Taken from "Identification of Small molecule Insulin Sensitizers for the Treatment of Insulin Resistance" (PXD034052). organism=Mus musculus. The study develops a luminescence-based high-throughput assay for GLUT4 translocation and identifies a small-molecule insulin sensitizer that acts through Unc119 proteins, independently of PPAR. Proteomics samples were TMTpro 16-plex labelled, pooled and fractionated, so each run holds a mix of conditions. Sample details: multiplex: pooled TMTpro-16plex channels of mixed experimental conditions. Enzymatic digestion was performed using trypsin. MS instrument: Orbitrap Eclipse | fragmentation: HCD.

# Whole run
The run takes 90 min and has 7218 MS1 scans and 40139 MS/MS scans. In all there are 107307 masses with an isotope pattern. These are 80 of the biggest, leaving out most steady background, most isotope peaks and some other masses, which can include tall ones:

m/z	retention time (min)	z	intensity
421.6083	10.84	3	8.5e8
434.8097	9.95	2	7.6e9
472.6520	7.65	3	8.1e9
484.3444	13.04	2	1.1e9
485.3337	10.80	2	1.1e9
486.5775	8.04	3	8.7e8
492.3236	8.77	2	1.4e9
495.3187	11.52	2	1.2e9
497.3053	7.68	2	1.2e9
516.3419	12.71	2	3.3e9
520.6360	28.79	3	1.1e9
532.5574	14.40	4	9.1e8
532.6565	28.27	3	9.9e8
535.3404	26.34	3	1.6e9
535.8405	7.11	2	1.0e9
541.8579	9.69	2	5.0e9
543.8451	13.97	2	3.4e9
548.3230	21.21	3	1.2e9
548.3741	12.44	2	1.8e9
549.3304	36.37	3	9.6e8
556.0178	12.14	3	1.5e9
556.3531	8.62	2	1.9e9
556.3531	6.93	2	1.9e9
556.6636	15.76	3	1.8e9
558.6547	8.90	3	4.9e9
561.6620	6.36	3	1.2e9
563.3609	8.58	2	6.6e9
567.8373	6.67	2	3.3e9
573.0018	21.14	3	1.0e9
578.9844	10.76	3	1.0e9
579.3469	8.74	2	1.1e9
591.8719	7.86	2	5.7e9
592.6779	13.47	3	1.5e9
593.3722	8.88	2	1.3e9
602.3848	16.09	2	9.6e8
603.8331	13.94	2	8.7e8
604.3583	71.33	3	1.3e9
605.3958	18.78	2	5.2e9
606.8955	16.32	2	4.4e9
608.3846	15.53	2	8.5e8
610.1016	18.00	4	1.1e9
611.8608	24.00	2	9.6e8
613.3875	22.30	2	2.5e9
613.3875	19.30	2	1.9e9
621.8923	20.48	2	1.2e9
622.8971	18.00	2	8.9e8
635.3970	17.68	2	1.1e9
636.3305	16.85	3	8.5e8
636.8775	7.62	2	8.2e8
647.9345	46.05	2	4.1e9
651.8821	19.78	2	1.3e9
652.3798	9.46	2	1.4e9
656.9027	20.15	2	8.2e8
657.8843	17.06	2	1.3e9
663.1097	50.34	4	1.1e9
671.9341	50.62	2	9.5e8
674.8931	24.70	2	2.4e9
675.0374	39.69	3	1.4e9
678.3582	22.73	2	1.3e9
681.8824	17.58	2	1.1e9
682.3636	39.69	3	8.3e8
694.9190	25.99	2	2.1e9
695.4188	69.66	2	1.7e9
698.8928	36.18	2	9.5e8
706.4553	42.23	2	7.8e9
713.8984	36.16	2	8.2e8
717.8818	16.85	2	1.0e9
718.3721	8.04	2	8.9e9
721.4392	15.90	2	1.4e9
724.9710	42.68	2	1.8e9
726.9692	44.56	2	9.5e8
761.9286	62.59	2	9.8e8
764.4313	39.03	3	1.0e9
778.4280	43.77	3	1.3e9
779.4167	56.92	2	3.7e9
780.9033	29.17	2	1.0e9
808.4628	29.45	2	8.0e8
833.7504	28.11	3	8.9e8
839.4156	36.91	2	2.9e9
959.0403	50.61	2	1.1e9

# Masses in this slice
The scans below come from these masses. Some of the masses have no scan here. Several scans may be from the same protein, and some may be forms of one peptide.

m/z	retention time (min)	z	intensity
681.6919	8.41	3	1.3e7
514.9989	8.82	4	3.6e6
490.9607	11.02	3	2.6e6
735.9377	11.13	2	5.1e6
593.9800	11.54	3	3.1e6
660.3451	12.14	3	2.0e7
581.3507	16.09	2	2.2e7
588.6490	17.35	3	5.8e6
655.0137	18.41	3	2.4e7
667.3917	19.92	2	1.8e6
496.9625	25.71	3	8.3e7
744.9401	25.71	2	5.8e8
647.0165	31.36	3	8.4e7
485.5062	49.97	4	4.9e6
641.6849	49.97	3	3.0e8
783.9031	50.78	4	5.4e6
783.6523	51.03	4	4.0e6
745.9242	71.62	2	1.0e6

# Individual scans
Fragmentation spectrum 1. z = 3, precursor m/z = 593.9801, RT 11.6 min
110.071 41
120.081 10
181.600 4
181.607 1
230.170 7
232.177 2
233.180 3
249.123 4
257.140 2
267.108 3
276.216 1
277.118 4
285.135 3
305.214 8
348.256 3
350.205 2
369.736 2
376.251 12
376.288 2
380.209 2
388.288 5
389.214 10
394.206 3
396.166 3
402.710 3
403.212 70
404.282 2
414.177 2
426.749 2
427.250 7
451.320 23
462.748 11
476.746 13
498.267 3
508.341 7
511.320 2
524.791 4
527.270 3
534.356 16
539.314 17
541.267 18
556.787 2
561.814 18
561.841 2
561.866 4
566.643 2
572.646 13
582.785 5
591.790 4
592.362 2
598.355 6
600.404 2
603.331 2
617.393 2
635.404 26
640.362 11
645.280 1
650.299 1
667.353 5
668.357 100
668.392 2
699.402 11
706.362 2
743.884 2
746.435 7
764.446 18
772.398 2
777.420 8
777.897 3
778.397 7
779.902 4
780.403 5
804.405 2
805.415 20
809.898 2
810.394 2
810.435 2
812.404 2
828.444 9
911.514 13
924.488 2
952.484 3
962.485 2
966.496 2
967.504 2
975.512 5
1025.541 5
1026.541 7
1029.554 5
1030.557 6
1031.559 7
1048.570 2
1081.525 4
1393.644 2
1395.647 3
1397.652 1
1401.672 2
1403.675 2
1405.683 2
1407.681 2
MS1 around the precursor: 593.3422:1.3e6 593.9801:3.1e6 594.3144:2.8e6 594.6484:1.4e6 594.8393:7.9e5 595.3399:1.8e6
Peptide call: [+304.2071]-AYEHFETM[+15.9949]K[+304.2071] - confident, 99%
Explained peaks: 668.357 is b3 | 403.212 is b4^2+ | 110.071 is imm(H) | 635.404 is y3-CH4SO | 451.320 is y1 | 805.415 is b4 | 541.267 is b6^2+ | 764.446 is y4-CH4SO | 539.314 is b2 | 534.356 is y2-CH4SO | 572.646 is precursor-CH4SO^3+ | 476.746 is b5^2+ | 911.514 is y5-CH4SO | 376.251 is b1 | 699.402 is y3 | 640.362 is a3 | 120.081 is imm(F) | 828.444 is y4 | 305.214 is intact tag | 777.420 is a4 | 598.355 is y2 | 975.512 is y5 | 582.785 is b7-H2O^2+ | 591.790 is b7^2+ | 277.118 is internal-FE | 524.791 is y6-CH4SO^2+ | 1081.525 is b6 | 249.123 is internal-FE-CO | 348.256 is a1 | 267.108 is internal-EH | 394.206 is b4-H2O^2+ | 285.135 is internal-HF | 952.484 is b5 | 396.166 is internal-EHF-H2O | 924.488 is a5 | 257.140 is internal-HF-CO | 350.205 is y3^2+ | 556.787 is y6^2+ | 511.320 is a2 | 810.435 is y4-H2O | 414.177 is internal-EHF | 1048.570 is y6-CH4SO

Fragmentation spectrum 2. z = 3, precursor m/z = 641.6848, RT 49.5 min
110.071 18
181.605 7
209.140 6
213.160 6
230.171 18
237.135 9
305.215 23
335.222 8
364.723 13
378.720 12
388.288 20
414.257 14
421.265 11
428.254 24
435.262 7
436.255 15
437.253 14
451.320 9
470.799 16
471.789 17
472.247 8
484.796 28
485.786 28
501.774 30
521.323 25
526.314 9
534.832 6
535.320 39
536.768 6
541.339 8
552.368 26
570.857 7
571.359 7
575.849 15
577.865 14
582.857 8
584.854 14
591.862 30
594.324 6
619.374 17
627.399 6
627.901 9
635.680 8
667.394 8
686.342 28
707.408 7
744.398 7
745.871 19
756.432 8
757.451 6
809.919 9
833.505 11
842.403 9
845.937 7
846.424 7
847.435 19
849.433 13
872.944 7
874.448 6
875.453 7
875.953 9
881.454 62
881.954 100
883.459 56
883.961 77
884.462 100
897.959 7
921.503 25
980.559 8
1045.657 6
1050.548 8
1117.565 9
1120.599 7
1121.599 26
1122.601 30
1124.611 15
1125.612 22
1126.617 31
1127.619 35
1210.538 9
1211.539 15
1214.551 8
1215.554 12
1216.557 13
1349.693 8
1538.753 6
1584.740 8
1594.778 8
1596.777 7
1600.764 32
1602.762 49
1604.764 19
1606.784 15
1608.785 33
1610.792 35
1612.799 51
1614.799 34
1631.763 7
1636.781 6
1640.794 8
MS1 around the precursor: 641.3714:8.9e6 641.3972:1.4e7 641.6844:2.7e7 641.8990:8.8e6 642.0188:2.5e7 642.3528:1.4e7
Peptide call: no peptide assigned

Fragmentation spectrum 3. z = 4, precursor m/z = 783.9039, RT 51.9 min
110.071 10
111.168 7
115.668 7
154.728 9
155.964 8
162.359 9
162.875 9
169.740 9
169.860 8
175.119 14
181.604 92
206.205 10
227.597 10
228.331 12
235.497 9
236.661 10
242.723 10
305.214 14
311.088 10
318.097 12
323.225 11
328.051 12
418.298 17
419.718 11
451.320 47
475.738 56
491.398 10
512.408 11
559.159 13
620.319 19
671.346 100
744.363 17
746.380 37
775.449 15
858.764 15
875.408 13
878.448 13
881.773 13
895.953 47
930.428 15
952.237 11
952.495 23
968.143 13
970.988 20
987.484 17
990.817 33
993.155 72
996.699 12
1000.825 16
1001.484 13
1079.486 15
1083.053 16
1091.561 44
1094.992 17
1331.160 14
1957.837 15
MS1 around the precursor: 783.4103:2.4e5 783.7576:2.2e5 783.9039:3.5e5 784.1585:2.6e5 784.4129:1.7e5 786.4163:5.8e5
Peptide call: [+304.2071]-C[+57.0215]DRVDQLTAQLADLAARGEGESPQAR at M+1 - fairly confident, 90%
Explained peaks: 671.346 is y13^2+ | 475.738 is b5^2+ | 895.953 is b13^2+ | 1091.561 is y21^2+ | 746.380 is b10^2+ | 952.495 is b14^2+ | 970.988 is y19^2+ | 744.363 is y7 | 1083.053 is y21-NH3^2+ | 930.428 is y9 | 858.764 is b21^3+ | 175.119 is y1 | 305.214 is intact tag | 1331.160 is b22^2+

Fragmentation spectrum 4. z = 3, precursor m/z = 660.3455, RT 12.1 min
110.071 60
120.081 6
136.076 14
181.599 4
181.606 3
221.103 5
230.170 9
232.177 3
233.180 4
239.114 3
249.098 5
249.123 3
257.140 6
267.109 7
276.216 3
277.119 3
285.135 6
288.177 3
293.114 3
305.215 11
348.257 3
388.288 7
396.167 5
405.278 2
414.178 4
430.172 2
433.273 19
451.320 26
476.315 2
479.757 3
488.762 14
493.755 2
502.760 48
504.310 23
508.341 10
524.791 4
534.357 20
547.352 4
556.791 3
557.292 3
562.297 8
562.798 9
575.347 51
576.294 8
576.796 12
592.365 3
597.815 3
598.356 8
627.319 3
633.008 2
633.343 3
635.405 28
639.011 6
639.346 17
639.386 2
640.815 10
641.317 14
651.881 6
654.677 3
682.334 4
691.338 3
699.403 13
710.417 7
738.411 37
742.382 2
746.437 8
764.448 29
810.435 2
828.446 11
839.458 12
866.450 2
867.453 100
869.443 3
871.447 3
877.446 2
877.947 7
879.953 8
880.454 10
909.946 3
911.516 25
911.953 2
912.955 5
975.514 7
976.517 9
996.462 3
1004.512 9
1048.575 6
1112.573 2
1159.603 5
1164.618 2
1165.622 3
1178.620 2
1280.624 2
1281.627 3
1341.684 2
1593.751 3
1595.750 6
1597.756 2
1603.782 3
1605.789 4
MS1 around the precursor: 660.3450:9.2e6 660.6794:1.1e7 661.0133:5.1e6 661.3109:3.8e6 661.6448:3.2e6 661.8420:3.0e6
Against scan 1, the neutral mass is about 199.10 Da heavier. The peaks in common include that scan's y1, y2, y3, y4, y5 and y6^2+. Moved by the same mass, divided by the ion's charge: scan 1's b1 to 575.347 (b3 here), b2 to 738.411 (b4 here), b3 to 867.453 (b5 here), b4 to 1004.512 (b6 here), b4^2+ to 502.760 (b6^2+ here).
Peptide call: [+304.2071]-QAAYEHFETM[+15.9949]K[+304.2071] - confident, 99%
Explained peaks: 867.453 is b5 | 110.071 is imm(H) | 575.347 is b3 | 502.760 is b6^2+ | 738.411 is b4 | 764.448 is y4-CH4SO | 635.405 is y3-CH4SO | 451.320 is y1 | 911.516 is y5-CH4SO | 504.310 is b2 | 534.357 is y2-CH4SO | 433.273 is b1 | 136.076 is imm(Y) | 641.317 is b8^2+ iso1 | 699.403 is y3 | 839.458 is a5 | 576.796 is b7^2+ iso1 | 305.215 is intact tag | 828.446 is y4 | 640.815 is b8^2+ | 976.517 is a6 | 1004.512 is b6 | 576.294 is b7^2+ | 598.356 is y2 | 975.514 is y5 | 267.109 is internal-EH | 710.417 is a4 | 1048.575 is y6-CH4SO | 285.135 is internal-HF | 257.140 is internal-HF-CO | 120.081 is imm(F) | 639.011 is precursor-CH4SO^3+ | 249.098 is internal-EH-H2O | 396.167 is internal-EHF-H2O | 682.334 is b9-H2O^2+ | 414.178 is internal-EHF | 547.352 is a3 | 524.791 is y6-CH4SO^2+ | 557.292 is y6^2+ iso1 | 691.338 is b9^2+ | 249.123 is internal-FE-CO | 1281.627 is b8 iso1 | 277.119 is internal-FE | 239.114 is internal-EH-CO | 293.114 is internal-YE | 556.791 is y6^2+ | 430.172 is internal-YEH | 1280.624 is b8 | 810.435 is y4-H2O | 405.278 is a1 | 1112.573 is y6 | 493.755 is b6-H2O^2+ | 476.315 is a2

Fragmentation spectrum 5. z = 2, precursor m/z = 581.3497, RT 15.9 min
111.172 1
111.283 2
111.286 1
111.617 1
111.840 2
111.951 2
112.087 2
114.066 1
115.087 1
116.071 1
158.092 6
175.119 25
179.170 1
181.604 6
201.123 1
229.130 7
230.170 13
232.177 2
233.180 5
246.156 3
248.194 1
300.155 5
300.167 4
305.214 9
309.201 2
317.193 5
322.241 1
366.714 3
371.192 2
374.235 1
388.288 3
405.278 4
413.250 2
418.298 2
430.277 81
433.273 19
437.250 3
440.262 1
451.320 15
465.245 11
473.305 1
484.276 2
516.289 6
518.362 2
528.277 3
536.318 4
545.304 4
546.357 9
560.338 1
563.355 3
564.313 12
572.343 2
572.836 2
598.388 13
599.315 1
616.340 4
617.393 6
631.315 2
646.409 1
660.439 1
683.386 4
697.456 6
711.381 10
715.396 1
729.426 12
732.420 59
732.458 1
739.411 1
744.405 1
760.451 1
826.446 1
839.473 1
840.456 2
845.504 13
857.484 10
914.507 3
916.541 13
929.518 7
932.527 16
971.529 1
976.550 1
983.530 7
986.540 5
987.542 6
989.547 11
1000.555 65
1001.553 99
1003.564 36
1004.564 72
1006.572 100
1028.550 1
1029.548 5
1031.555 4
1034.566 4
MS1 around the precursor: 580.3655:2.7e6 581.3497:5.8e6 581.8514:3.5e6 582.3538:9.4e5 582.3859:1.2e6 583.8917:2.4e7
Peptide call: [+304.2071]-QLADLAAR - confident, 99%
Explained peaks: 430.277 is y4 | 732.420 is b4 | 175.119 is y1 | 433.273 is b1 | 845.504 is b5 | 916.541 is b6 | 729.426 is y7 | 546.357 is b2 | 305.214 is intact tag | 229.130 is y2-NH3 | 617.393 is b3 | 158.092 is y1-NH3 | 300.155 is internal-LAD | 317.193 is y3 | 616.340 is y6 | 545.304 is y5 | 300.167 is y3-NH3 | 405.278 is a1 | 528.277 is y5-NH3 | 246.156 is y2 | 572.343 is precursor-H2O^2+ | 371.192 is internal-ADLA | 413.250 is y4-NH3 | 572.836 is precursor-NH3^2+ | 112.087 is imm(R-NH3) | 518.362 is a2 | 715.396 is b4-NH3 | 599.315 is y6-NH3

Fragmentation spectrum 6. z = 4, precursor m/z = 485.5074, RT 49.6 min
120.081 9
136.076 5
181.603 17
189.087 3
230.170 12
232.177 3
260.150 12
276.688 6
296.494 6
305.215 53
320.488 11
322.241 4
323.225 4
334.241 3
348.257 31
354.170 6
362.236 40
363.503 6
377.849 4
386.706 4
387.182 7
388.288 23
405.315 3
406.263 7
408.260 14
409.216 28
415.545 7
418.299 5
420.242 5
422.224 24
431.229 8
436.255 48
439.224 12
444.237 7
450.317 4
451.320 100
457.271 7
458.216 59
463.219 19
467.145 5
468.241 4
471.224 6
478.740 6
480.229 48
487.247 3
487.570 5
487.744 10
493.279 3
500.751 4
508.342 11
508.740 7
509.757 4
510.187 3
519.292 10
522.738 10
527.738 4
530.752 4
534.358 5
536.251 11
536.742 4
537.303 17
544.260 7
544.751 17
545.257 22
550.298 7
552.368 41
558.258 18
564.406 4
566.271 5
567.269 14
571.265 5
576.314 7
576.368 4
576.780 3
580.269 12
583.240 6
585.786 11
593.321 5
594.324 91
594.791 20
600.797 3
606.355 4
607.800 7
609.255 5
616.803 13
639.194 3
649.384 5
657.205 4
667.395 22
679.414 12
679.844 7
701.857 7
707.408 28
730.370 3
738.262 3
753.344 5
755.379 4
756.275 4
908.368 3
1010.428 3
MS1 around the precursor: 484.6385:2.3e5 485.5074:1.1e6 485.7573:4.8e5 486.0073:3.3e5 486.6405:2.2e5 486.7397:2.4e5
Peptide call: [+304.2071]-MTGLVDEAIDTK[+304.2071] + a calcium ion in place of two protons (+37.947 Da) (site open) - fairly confident, 90%
Explained peaks: 451.320 is y1 | 594.324 is b3 | 305.215 is intact tag | 436.255 is b1 | 552.368 is y2 | 707.408 is b4 | 667.395 is y3 | 537.303 is b2 | 567.269 is y7^2+ | 408.260 is a1 | 616.803 is y8^2+ | 679.414 is a4 | 519.292 is b2-H2O | 701.857 is y10^2+ | 576.314 is b3-H2O | 607.800 is y8-H2O^2+ | 276.688 is y2^2+ | 467.145 is internal-D[+37.9469]EAI | 649.384 is y3-H2O | 534.358 is y2-H2O

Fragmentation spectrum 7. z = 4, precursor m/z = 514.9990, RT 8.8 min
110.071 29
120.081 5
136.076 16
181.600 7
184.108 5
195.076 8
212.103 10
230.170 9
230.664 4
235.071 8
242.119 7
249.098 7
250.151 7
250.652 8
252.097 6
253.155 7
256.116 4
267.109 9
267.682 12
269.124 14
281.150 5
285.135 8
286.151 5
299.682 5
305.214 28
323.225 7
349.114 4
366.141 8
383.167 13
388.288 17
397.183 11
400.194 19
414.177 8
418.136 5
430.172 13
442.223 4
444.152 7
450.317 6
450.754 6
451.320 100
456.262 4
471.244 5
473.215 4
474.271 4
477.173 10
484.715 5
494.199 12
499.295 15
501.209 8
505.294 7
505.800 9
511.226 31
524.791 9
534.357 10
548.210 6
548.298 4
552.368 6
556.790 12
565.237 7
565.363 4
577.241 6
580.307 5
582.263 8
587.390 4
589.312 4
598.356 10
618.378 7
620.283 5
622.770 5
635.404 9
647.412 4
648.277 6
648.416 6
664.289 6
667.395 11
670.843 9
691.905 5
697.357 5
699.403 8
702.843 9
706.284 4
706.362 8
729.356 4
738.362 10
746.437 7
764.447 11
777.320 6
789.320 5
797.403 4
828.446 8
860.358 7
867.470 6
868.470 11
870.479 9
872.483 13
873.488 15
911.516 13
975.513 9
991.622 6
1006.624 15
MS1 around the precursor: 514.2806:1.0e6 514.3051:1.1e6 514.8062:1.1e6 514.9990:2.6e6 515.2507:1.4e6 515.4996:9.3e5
Compared with scan 4, the neutral mass is about 77.95 Da heavier. Shared peaks include scan 4's y1, y2, y3, y4, y5 and y6^2+. Shifted by that mass: that scan's b1 to 511.226 (b5 here), b2 to 582.263 (b6 here).
Peptide call: NPGNQAAYEHFETM[+15.9949]K[+304.2071] - confident, 99%
Explained peaks: 451.320 is y1 | 511.226 is b5 | 110.071 is imm(H) | 305.214 is intact tag | 136.076 is imm(Y) | 269.124 is b3 | 430.172 is internal-YEH | 383.167 is b4 | 911.516 is y5-CH4SO | 267.682 is y2-CH4SO^2+ | 494.199 is b5-NH3 | 556.790 is y6^2+ | 764.447 is y4-CH4SO | 397.183 is internal-PGNQ | 598.356 is y2 | 534.357 is y2-CH4SO | 212.103 is b2 | 738.362 is y9^2+ | 524.791 is y6-CH4SO^2+ | 635.404 is y3-CH4SO | 670.843 is y8-CH4SO^2+ | 975.513 is y5 | 702.843 is y8^2+ | 366.141 is b4-NH3 | 414.177 is internal-EHF | 706.362 is y9-CH4SO^2+ | 501.209 is internal-AYEH | 582.263 is b6 | 195.076 is b2-NH3 | 828.446 is y4 | 699.403 is y3 | 565.237 is b6-NH3 | 577.241 is internal-YEHF | 252.097 is b3-NH3 | 120.081 is imm(F) | 184.108 is a2 | 299.682 is y2^2+ | 729.356 is y9-H2O^2+

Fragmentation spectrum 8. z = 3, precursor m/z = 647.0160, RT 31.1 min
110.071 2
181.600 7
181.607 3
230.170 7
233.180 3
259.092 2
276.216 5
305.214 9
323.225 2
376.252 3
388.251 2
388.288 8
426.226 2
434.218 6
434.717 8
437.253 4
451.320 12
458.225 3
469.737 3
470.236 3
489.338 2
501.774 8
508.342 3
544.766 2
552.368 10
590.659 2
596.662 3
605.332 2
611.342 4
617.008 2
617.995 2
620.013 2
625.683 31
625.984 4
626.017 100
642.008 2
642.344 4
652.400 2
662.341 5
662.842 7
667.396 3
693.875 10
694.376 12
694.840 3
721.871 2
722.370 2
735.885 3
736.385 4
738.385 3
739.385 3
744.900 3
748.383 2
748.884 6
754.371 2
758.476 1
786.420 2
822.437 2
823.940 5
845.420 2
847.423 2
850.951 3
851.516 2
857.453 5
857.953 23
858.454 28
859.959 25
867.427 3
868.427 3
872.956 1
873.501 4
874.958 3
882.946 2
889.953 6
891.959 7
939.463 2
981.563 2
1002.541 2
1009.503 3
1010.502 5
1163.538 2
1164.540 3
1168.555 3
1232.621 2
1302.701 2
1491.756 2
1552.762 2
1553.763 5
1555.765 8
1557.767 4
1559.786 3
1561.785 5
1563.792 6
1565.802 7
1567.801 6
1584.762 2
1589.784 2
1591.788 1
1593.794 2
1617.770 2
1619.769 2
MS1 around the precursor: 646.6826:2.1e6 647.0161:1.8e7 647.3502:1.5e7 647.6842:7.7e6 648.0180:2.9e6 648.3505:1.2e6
Peptide call: [+304.2071]-M[+15.9949]TGLVDEAIDTK[+304.2071], carrying a sodium ion in place of a proton (+21.982 Da) at an undetermined site - tentative, 40%
Explained peaks: 625.683 is precursor-CH4SO^3+ | 694.376 is y10^2+ iso1 | 451.320 is y1 | 552.368 is y2 | 693.875 is y10^2+ | 305.214 is intact tag | 501.774 is y6^2+ | 873.501 is b6-CH4SO | 736.385 is y11-NH3^2+ iso1 | 667.396 is y3 | 735.885 is y11-NH3^2+ | 1002.541 is y6 | 851.516 is y5 | 758.476 is b5-CH4SO

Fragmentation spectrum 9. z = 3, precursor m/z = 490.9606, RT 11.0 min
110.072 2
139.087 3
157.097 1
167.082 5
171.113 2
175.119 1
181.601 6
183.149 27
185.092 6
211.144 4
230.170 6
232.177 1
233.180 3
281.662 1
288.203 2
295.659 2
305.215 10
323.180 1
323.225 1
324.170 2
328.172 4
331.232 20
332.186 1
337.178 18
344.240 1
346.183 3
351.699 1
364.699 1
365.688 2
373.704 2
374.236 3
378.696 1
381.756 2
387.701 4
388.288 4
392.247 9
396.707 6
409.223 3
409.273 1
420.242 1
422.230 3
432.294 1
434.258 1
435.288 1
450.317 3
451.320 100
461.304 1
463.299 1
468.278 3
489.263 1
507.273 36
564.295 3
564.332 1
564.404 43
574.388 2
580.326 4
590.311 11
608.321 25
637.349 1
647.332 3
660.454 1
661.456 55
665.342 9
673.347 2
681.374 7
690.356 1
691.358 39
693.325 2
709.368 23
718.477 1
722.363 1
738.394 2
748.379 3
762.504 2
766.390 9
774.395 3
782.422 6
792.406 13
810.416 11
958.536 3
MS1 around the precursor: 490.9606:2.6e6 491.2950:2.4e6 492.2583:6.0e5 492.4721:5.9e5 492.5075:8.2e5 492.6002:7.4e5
Peptide call: [+304.2071]-SDTTTPIK[+304.2071] - confident, 99%
Explained peaks: 451.320 is y1 | 661.456 is y3 | 564.404 is y2 | 691.358 is b4-H2O | 507.273 is b2 | 183.149 is internal-PI-CO | 608.321 is b3 | 709.368 is b4 | 331.232 is y3^2+ | 792.406 is b5-H2O | 810.416 is b5 | 590.311 is b3-H2O | 305.215 is intact tag | 392.247 is b1 | 681.374 is a4 | 782.422 is a5 | 580.326 is a3 | 211.144 is internal-PI | 762.504 is y4 | 381.756 is y4^2+ | 489.263 is b2-H2O

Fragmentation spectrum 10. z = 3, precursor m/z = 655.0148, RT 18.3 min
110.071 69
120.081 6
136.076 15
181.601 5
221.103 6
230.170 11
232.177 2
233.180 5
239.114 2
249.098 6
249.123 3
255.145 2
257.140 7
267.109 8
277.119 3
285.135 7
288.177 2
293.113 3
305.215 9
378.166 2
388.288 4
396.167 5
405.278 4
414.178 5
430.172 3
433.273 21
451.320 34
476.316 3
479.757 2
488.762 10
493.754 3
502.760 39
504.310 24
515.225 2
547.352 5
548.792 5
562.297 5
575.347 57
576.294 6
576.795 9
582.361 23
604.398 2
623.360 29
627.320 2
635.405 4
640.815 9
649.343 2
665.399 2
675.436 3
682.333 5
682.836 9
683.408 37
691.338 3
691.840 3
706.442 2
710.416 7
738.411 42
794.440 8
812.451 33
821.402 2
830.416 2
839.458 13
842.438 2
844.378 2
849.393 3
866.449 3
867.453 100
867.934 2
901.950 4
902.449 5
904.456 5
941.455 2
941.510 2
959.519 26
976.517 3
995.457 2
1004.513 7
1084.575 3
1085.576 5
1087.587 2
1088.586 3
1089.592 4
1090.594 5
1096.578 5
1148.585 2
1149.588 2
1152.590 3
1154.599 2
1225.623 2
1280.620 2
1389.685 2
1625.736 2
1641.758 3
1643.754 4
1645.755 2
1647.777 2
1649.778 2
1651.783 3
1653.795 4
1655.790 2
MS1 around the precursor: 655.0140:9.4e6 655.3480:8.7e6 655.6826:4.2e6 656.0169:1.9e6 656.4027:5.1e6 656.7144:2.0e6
Against scan 4, this peptide measures about 15.99 Da lighter. The peaks in common include that scan's b5, b6, b6^2+, b7^2+, b8, b8^2+, b9^2+ and y1. Shifted by that mass: that scan's y2 to 582.361, y3 to 683.408, y4 to 812.451, y5 to 959.519, y6 to 1096.578.
Peptide call: [+304.2071]-QAAYEHFETMK[+304.2071] - confident, 99%
Explained peaks: 867.453 is b5 | 110.071 is imm(H) | 575.347 is b3 | 738.411 is b4 | 502.760 is b6^2+ | 683.408 is y3 | 451.320 is y1 | 812.451 is y4 | 959.519 is y5 | 504.310 is b2 | 582.361 is y2 | 433.273 is b1 | 136.076 is imm(Y) | 839.458 is a5 | 305.215 is intact tag | 640.815 is b8^2+ | 576.795 is b7^2+ iso1 | 682.836 is b9-H2O^2+ iso1 | 794.440 is y4-H2O | 267.109 is internal-EH | 710.416 is a4 | 285.135 is internal-HF | 1004.513 is b6 | 257.140 is internal-HF-CO | 576.294 is b7^2+ | 120.081 is imm(F) | 249.098 is internal-EH-H2O | 547.352 is a3 | 682.333 is b9-H2O^2+ | 414.178 is internal-EHF | 396.167 is internal-EHF-H2O | 548.792 is y6^2+ | 1096.578 is y6 | 405.278 is a1 | 691.840 is b9^2+ iso1 | 277.119 is internal-FE | 976.517 is a6 | 249.123 is internal-FE-CO | 430.172 is internal-YEH | 493.754 is b6-H2O^2+ | 691.338 is b9^2+ | 476.316 is a2 | 293.113 is internal-YE | 941.510 is y5-H2O | 649.343 is precursor-NH3^3+ | 1225.623 is y7 | 665.399 is y3-H2O | 239.114 is internal-EH-CO | 378.166 is internal-FET | 1280.620 is b8 | 515.225 is internal-HFET

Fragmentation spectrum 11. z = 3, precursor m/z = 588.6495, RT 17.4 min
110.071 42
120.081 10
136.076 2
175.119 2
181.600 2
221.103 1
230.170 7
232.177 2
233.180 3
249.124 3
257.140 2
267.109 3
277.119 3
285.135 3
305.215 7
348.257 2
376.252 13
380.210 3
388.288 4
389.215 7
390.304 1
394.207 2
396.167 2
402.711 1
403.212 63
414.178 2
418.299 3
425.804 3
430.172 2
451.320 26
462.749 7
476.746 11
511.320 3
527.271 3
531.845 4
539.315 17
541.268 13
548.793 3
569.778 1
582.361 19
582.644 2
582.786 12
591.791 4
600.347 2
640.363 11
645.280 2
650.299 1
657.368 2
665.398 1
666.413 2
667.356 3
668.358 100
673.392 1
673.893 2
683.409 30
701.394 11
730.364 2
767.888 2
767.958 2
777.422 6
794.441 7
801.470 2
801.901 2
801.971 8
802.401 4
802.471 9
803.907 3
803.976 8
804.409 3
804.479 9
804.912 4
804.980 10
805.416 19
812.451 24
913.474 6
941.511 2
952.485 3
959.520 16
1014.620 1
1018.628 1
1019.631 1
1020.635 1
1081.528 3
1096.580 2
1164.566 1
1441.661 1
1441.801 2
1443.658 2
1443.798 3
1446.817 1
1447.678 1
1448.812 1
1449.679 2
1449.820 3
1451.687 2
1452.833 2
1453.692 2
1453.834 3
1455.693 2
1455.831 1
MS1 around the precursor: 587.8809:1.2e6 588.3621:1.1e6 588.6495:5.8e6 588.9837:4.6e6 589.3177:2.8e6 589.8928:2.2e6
Compared with scan 1, this peptide measures about 15.99 Da lighter. The peaks in common include scan 1's b4, b4^2+, b5, b5^2+, b6, b6^2+, b7^2+ and y1. Moved by the same mass, divided by the ion's charge: that scan's y2 to 582.361, y3 to 683.409, y4 to 812.451, y5 to 959.520, y6^2+ to 548.793.
Peptide call: [+304.2071]-AYEHFETMK[+304.2071] - confident, 99%
Explained peaks: 668.358 is b3 | 403.212 is b4^2+ | 110.071 is imm(H) | 683.409 is y3 | 451.320 is y1 | 812.451 is y4 | 582.361 is y2 | 805.416 is b4 | 539.315 is b2 | 959.520 is y5 | 376.252 is b1 | 541.268 is b6^2+ | 582.786 is b7-H2O^2+ | 640.363 is a3 | 476.746 is b5^2+ | 120.081 is imm(F) | 305.215 is intact tag | 794.441 is y4-H2O | 777.422 is a4 | 591.791 is b7^2+ | 548.793 is y6^2+ | 285.135 is internal-HF | 511.320 is a2 | 277.119 is internal-FE | 249.124 is internal-FE-CO | 952.485 is b5 | 1081.528 is b6 | 267.109 is internal-EH | 394.207 is b4-H2O^2+ | 582.644 is precursor-H2O^3+ | 348.257 is a1 | 1096.580 is y6 | 257.140 is internal-HF-CO | 430.172 is internal-YEH | 396.167 is internal-EHF-H2O | 136.076 is imm(Y) | 941.511 is y5-H2O | 414.178 is internal-EHF | 665.398 is y3-H2O | 1164.566 is b7-H2O

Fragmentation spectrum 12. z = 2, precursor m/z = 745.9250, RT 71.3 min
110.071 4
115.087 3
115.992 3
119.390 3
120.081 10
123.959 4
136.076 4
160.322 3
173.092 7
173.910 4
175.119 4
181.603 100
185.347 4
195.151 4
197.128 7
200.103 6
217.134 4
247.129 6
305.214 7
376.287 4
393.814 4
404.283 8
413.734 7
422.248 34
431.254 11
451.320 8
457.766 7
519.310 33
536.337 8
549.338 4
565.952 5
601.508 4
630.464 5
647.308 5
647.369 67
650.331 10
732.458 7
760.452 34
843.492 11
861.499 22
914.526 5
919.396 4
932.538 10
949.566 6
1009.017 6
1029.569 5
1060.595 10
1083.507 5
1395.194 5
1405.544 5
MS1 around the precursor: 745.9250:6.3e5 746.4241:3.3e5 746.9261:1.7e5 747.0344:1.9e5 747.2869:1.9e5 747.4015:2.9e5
Peptide call: [+304.2071]-VDQLTAQLADL - confident, 99%
Explained peaks: 647.369 is b3 | 760.452 is b4 | 519.310 is b2 | 861.499 is b5 | 843.492 is b5-H2O | 431.254 is y4 | 932.538 is b6 | 1060.595 is b7 | 404.283 is b1 | 732.458 is a4 | 305.214 is intact tag | 173.092 is internal-TA | 247.129 is y2 | 200.103 is internal-AQ | 914.526 is b6-H2O | 376.287 is a1

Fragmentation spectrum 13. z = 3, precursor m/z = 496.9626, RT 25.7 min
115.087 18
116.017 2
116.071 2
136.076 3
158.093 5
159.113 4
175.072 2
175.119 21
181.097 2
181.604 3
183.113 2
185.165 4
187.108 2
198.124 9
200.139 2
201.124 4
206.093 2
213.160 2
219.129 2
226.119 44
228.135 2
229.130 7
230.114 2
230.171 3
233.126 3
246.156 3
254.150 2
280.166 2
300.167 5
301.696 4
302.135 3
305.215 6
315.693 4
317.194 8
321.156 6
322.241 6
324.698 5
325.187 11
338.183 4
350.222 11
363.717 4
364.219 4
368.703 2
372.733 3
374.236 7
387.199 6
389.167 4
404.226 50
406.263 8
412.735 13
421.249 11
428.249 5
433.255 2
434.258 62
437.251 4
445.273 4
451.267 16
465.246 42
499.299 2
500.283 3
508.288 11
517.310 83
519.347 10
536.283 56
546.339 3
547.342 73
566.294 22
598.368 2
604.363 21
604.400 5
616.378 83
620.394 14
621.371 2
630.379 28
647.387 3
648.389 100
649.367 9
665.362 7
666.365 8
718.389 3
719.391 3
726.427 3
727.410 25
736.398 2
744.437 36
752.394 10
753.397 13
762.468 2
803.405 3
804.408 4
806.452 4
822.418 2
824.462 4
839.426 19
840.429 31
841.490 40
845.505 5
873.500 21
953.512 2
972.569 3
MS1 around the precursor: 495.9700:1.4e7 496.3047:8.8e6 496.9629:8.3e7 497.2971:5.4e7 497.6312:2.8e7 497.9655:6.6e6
Peptide call: [+304.2071]-ELTPQVISAAR - confident, 99%
Explained peaks: 648.389 is b3 | 616.378 is y6 | 517.310 is y5 | 547.342 is b2 | 434.258 is b1 | 404.226 is y4 | 226.119 is internal-PQ | 841.490 is y8 | 744.437 is y7 | 630.379 is b3-H2O | 727.410 is y7-NH3 | 873.500 is b5 | 175.119 is y1 | 620.394 is a3 | 412.735 is y8-NH3^2+ | 421.249 is y8^2+ | 325.187 is internal-PQV | 519.347 is a2 | 198.124 is internal-PQ-CO | 317.194 is y3 | 406.263 is a1 | 229.130 is y2-NH3 | 305.215 is intact tag | 387.199 is y4-NH3 | 158.093 is y1-NH3 | 428.249 is internal-QVIS | 845.505 is a5 | 300.167 is y3-NH3 | 201.124 is internal-IS | 824.462 is y8-NH3 | 363.717 is y7-H2O^2+ | 185.165 is internal-VI-CO | 972.569 is b6 | 246.156 is y2 | 726.427 is y7-H2O | 500.283 is y5-NH3 | 499.299 is y5-H2O | 230.114 is internal-SAA | 183.113 is internal-IS-H2O | 598.368 is y6-H2O | 213.160 is internal-VI | 228.135 is internal-QV | 200.139 is internal-QV-CO

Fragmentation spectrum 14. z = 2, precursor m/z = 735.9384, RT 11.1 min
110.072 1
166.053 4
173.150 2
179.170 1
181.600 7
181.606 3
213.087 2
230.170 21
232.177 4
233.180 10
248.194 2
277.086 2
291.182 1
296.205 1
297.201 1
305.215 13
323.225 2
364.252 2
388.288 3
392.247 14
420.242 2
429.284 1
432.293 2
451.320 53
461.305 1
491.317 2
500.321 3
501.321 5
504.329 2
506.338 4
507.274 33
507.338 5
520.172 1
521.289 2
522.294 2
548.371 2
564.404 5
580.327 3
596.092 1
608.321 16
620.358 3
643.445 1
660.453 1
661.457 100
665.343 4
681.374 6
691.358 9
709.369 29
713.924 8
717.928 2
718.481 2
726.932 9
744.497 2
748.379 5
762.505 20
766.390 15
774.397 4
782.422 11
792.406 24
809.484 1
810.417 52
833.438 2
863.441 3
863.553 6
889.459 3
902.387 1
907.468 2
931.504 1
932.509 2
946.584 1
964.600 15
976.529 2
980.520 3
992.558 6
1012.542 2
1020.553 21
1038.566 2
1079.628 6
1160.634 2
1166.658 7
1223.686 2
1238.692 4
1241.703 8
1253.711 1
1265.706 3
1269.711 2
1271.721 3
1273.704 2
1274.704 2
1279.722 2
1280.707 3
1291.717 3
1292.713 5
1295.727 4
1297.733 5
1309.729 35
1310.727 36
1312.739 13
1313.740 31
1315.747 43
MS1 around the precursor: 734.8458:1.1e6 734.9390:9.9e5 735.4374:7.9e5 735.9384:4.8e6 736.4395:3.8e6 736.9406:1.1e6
Same neutral mass as scan 9, at another charge and at about the same time. Recurring here: that scan's b2, b3, b4, b5, y1, y2, y3 and y4.
Peptide call: [+304.2071]-SDTTTPIK[+304.2071] - confident, 99%
Explained peaks: 661.457 is y3 | 451.320 is y1 | 810.417 is b5 | 507.274 is b2 | 709.369 is b4 | 792.406 is b5-H2O | 1020.553 is b7 | 762.505 is y4 | 608.321 is b3 | 964.600 is y6 | 392.247 is b1 | 305.215 is intact tag | 782.422 is a5 | 691.358 is b4-H2O | 726.932 is precursor-H2O^2+ | 1079.628 is y7 | 863.553 is y5 | 681.374 is a4 | 992.558 is a7 | 564.404 is y2 | 889.459 is b6-H2O | 580.327 is a3 | 907.468 is b6 | 364.252 is a1 | 744.497 is y4-H2O | 643.445 is y3-H2O | 946.584 is y6-H2O

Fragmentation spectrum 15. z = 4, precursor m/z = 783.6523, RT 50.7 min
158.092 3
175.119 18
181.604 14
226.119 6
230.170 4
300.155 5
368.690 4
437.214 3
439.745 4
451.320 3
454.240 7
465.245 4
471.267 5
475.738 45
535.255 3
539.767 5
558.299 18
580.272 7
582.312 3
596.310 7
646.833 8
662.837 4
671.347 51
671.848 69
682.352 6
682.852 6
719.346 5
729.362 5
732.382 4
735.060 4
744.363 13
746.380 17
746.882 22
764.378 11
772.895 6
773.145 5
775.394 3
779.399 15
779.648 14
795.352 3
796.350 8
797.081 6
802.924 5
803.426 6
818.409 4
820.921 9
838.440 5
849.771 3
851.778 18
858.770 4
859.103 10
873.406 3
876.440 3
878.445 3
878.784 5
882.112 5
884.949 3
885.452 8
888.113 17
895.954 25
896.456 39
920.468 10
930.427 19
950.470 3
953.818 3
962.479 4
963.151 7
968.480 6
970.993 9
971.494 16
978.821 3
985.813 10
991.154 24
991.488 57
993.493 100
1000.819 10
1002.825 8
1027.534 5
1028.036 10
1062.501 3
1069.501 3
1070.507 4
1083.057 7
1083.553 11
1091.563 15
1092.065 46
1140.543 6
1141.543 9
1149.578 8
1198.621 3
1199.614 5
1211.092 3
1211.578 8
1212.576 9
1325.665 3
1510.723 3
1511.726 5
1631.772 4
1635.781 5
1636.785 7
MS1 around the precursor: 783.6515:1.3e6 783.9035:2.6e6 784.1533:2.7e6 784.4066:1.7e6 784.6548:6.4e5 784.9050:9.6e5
Peptide call: [+304.2071]-C[+57.0215]DRVDQLTAQLADLAARGEGESPQAR - confident, 99%
Explained peaks: 671.848 is y13^2+ iso1 | 671.347 is y13^2+ | 475.738 is b5^2+ | 896.456 is b13^2+ iso1 | 895.954 is b13^2+ | 746.882 is b10^2+ iso1 | 930.427 is y9 | 558.299 is y5 | 175.119 is y1 | 746.380 is b10^2+ | 971.494 is y19^2+ iso1 | 779.399 is precursor-NH3^4+ | 1091.563 is y21^2+ | 779.648 is precursor-NH3^4+ iso1 | 744.363 is y7 | 764.378 is y15^2+ | 1083.553 is y21-NH3^2+ iso1 | 920.468 is y18^2+ | 1028.036 is y20^2+ iso1 | 859.103 is b21^3+ iso1 | 1141.543 is y11-NH3 iso1 | 820.921 is y16^2+ | 1212.576 is y12-NH3 iso1 | 970.993 is y19^2+ | 646.833 is b8^2+ | 1211.578 is y12-NH3 | 580.272 is b2 | 1083.057 is y21-NH3^2+ | 596.310 is b7^2+ | 454.240 is y4-NH3 | 1140.543 is y11-NH3 | 803.426 is b11^2+ iso1 | 682.852 is b9^2+ iso1 | 682.352 is b9^2+ | 802.924 is b11^2+ | 539.767 is b6^2+ | 1027.534 is y20^2+ | 471.267 is y4 | 300.155 is internal-LAD | 838.440 is b12^2+ | 719.346 is b3-NH3 | 368.690 is b3^2+ | 858.770 is b21^3+ | 465.245 is b1 | 818.409 is b4-NH3 | 962.479 is y19-NH3^2+ | 662.837 is y13-NH3^2+ | 535.255 is y10-NH3^2+ | 876.440 is y17-NH3^2+ | 158.092 is y1-NH3 | 1069.501 is y10-NH3 | 873.406 is y8 | 1325.665 is y25-NH3^2+ | 950.470 is b5 | 1198.621 is y23^2+ | 884.949 is y17^2+ | 1510.723 is y15-NH3

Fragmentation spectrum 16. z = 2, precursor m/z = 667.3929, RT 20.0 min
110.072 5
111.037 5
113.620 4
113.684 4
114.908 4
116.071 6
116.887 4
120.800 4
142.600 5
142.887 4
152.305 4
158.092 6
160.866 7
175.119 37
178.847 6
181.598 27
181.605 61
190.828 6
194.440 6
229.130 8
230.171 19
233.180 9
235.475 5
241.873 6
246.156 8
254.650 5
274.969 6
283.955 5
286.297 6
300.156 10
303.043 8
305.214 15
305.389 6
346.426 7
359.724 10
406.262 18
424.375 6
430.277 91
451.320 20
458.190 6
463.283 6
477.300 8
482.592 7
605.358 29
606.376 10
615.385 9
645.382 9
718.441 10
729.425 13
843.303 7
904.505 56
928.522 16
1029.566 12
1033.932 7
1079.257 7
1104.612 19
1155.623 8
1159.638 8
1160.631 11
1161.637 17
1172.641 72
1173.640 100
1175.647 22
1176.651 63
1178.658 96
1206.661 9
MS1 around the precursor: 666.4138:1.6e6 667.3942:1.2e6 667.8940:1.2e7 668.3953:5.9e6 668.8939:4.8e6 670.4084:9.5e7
Against scan 5, the neutral mass is about 172.09 Da heavier. Shared peaks include that scan's y1, y2, y4 and y7. Moved by the same mass: that scan's b1 to 605.358 (b3 here), b2 to 718.441 (b4 here), b4 to 904.505 (b6 here).
Peptide call: [+304.2071]-TAQLADLAAR - confident, 99%
Explained peaks: 430.277 is y4 | 904.505 is b6 | 175.119 is y1 | 605.358 is b3 | 406.262 is b1 | 928.522 is y9 | 305.214 is intact tag | 729.425 is y7 | 718.441 is b4 | 300.156 is internal-LAD | 246.156 is y2 | 229.130 is y2-NH3 | 477.300 is b2 | 158.092 is y1-NH3

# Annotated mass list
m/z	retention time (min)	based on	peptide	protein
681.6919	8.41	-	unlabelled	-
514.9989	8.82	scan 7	NPGNQAAYEHFETM[+15.9949]K[+304.2071]	Vcl
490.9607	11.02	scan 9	[+304.2071]-SDTTTPIK[+304.2071]	Vcl
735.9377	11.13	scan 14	[+304.2071]-SDTTTPIK[+304.2071]	Vcl
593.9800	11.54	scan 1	[+304.2071]-AYEHFETM[+15.9949]K[+304.2071]	Vcl
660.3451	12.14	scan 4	[+304.2071]-QAAYEHFETM[+15.9949]K[+304.2071]	Vcl
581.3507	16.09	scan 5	[+304.2071]-QLADLAAR	Vcl
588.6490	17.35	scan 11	[+304.2071]-AYEHFETMK[+304.2071]	Vcl
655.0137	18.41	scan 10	[+304.2071]-QAAYEHFETMK[+304.2071]	Vcl
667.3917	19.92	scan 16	[+304.2071]-TAQLADLAAR	Vcl
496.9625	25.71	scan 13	[+304.2071]-ELTPQVISAAR	Vcl
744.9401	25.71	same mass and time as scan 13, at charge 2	[+304.2071]-ELTPQVISAAR	Vcl
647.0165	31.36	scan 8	[+304.2071]-M[+15.9949]TGLVDEAIDTK[+304.2071], carrying a sodium ion in place of a proton (+21.982 Da) at an undetermined site (only a guess)	Vcl, if the peptide is right
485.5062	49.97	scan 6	[+304.2071]-MTGLVDEAIDTK[+304.2071], carrying a calcium ion in place of two protons (+37.947 Da) at an undetermined site	Vcl
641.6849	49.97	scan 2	unlabelled	-
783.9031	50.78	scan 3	[+304.2071]-C[+57.0215]DRVDQLTAQLADLAARGEGESPQAR at M+1	Vcl
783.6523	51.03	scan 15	[+304.2071]-C[+57.0215]DRVDQLTAQLADLAARGEGESPQAR	Vcl
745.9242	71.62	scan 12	[+304.2071]-VDQLTAQLADL	Vcl

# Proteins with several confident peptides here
- Scans 1, 3, 4, 5, 6, 7, 9, 10, 11, 12, 13, 14, 15 and 16: 10 peptides of Vinculin (Vcl, Q64727). These scans cover residues 545-570, 600-607, 670-680, 685-699 and 709-720 of its 1066 residues. Scan 8 may belong here too.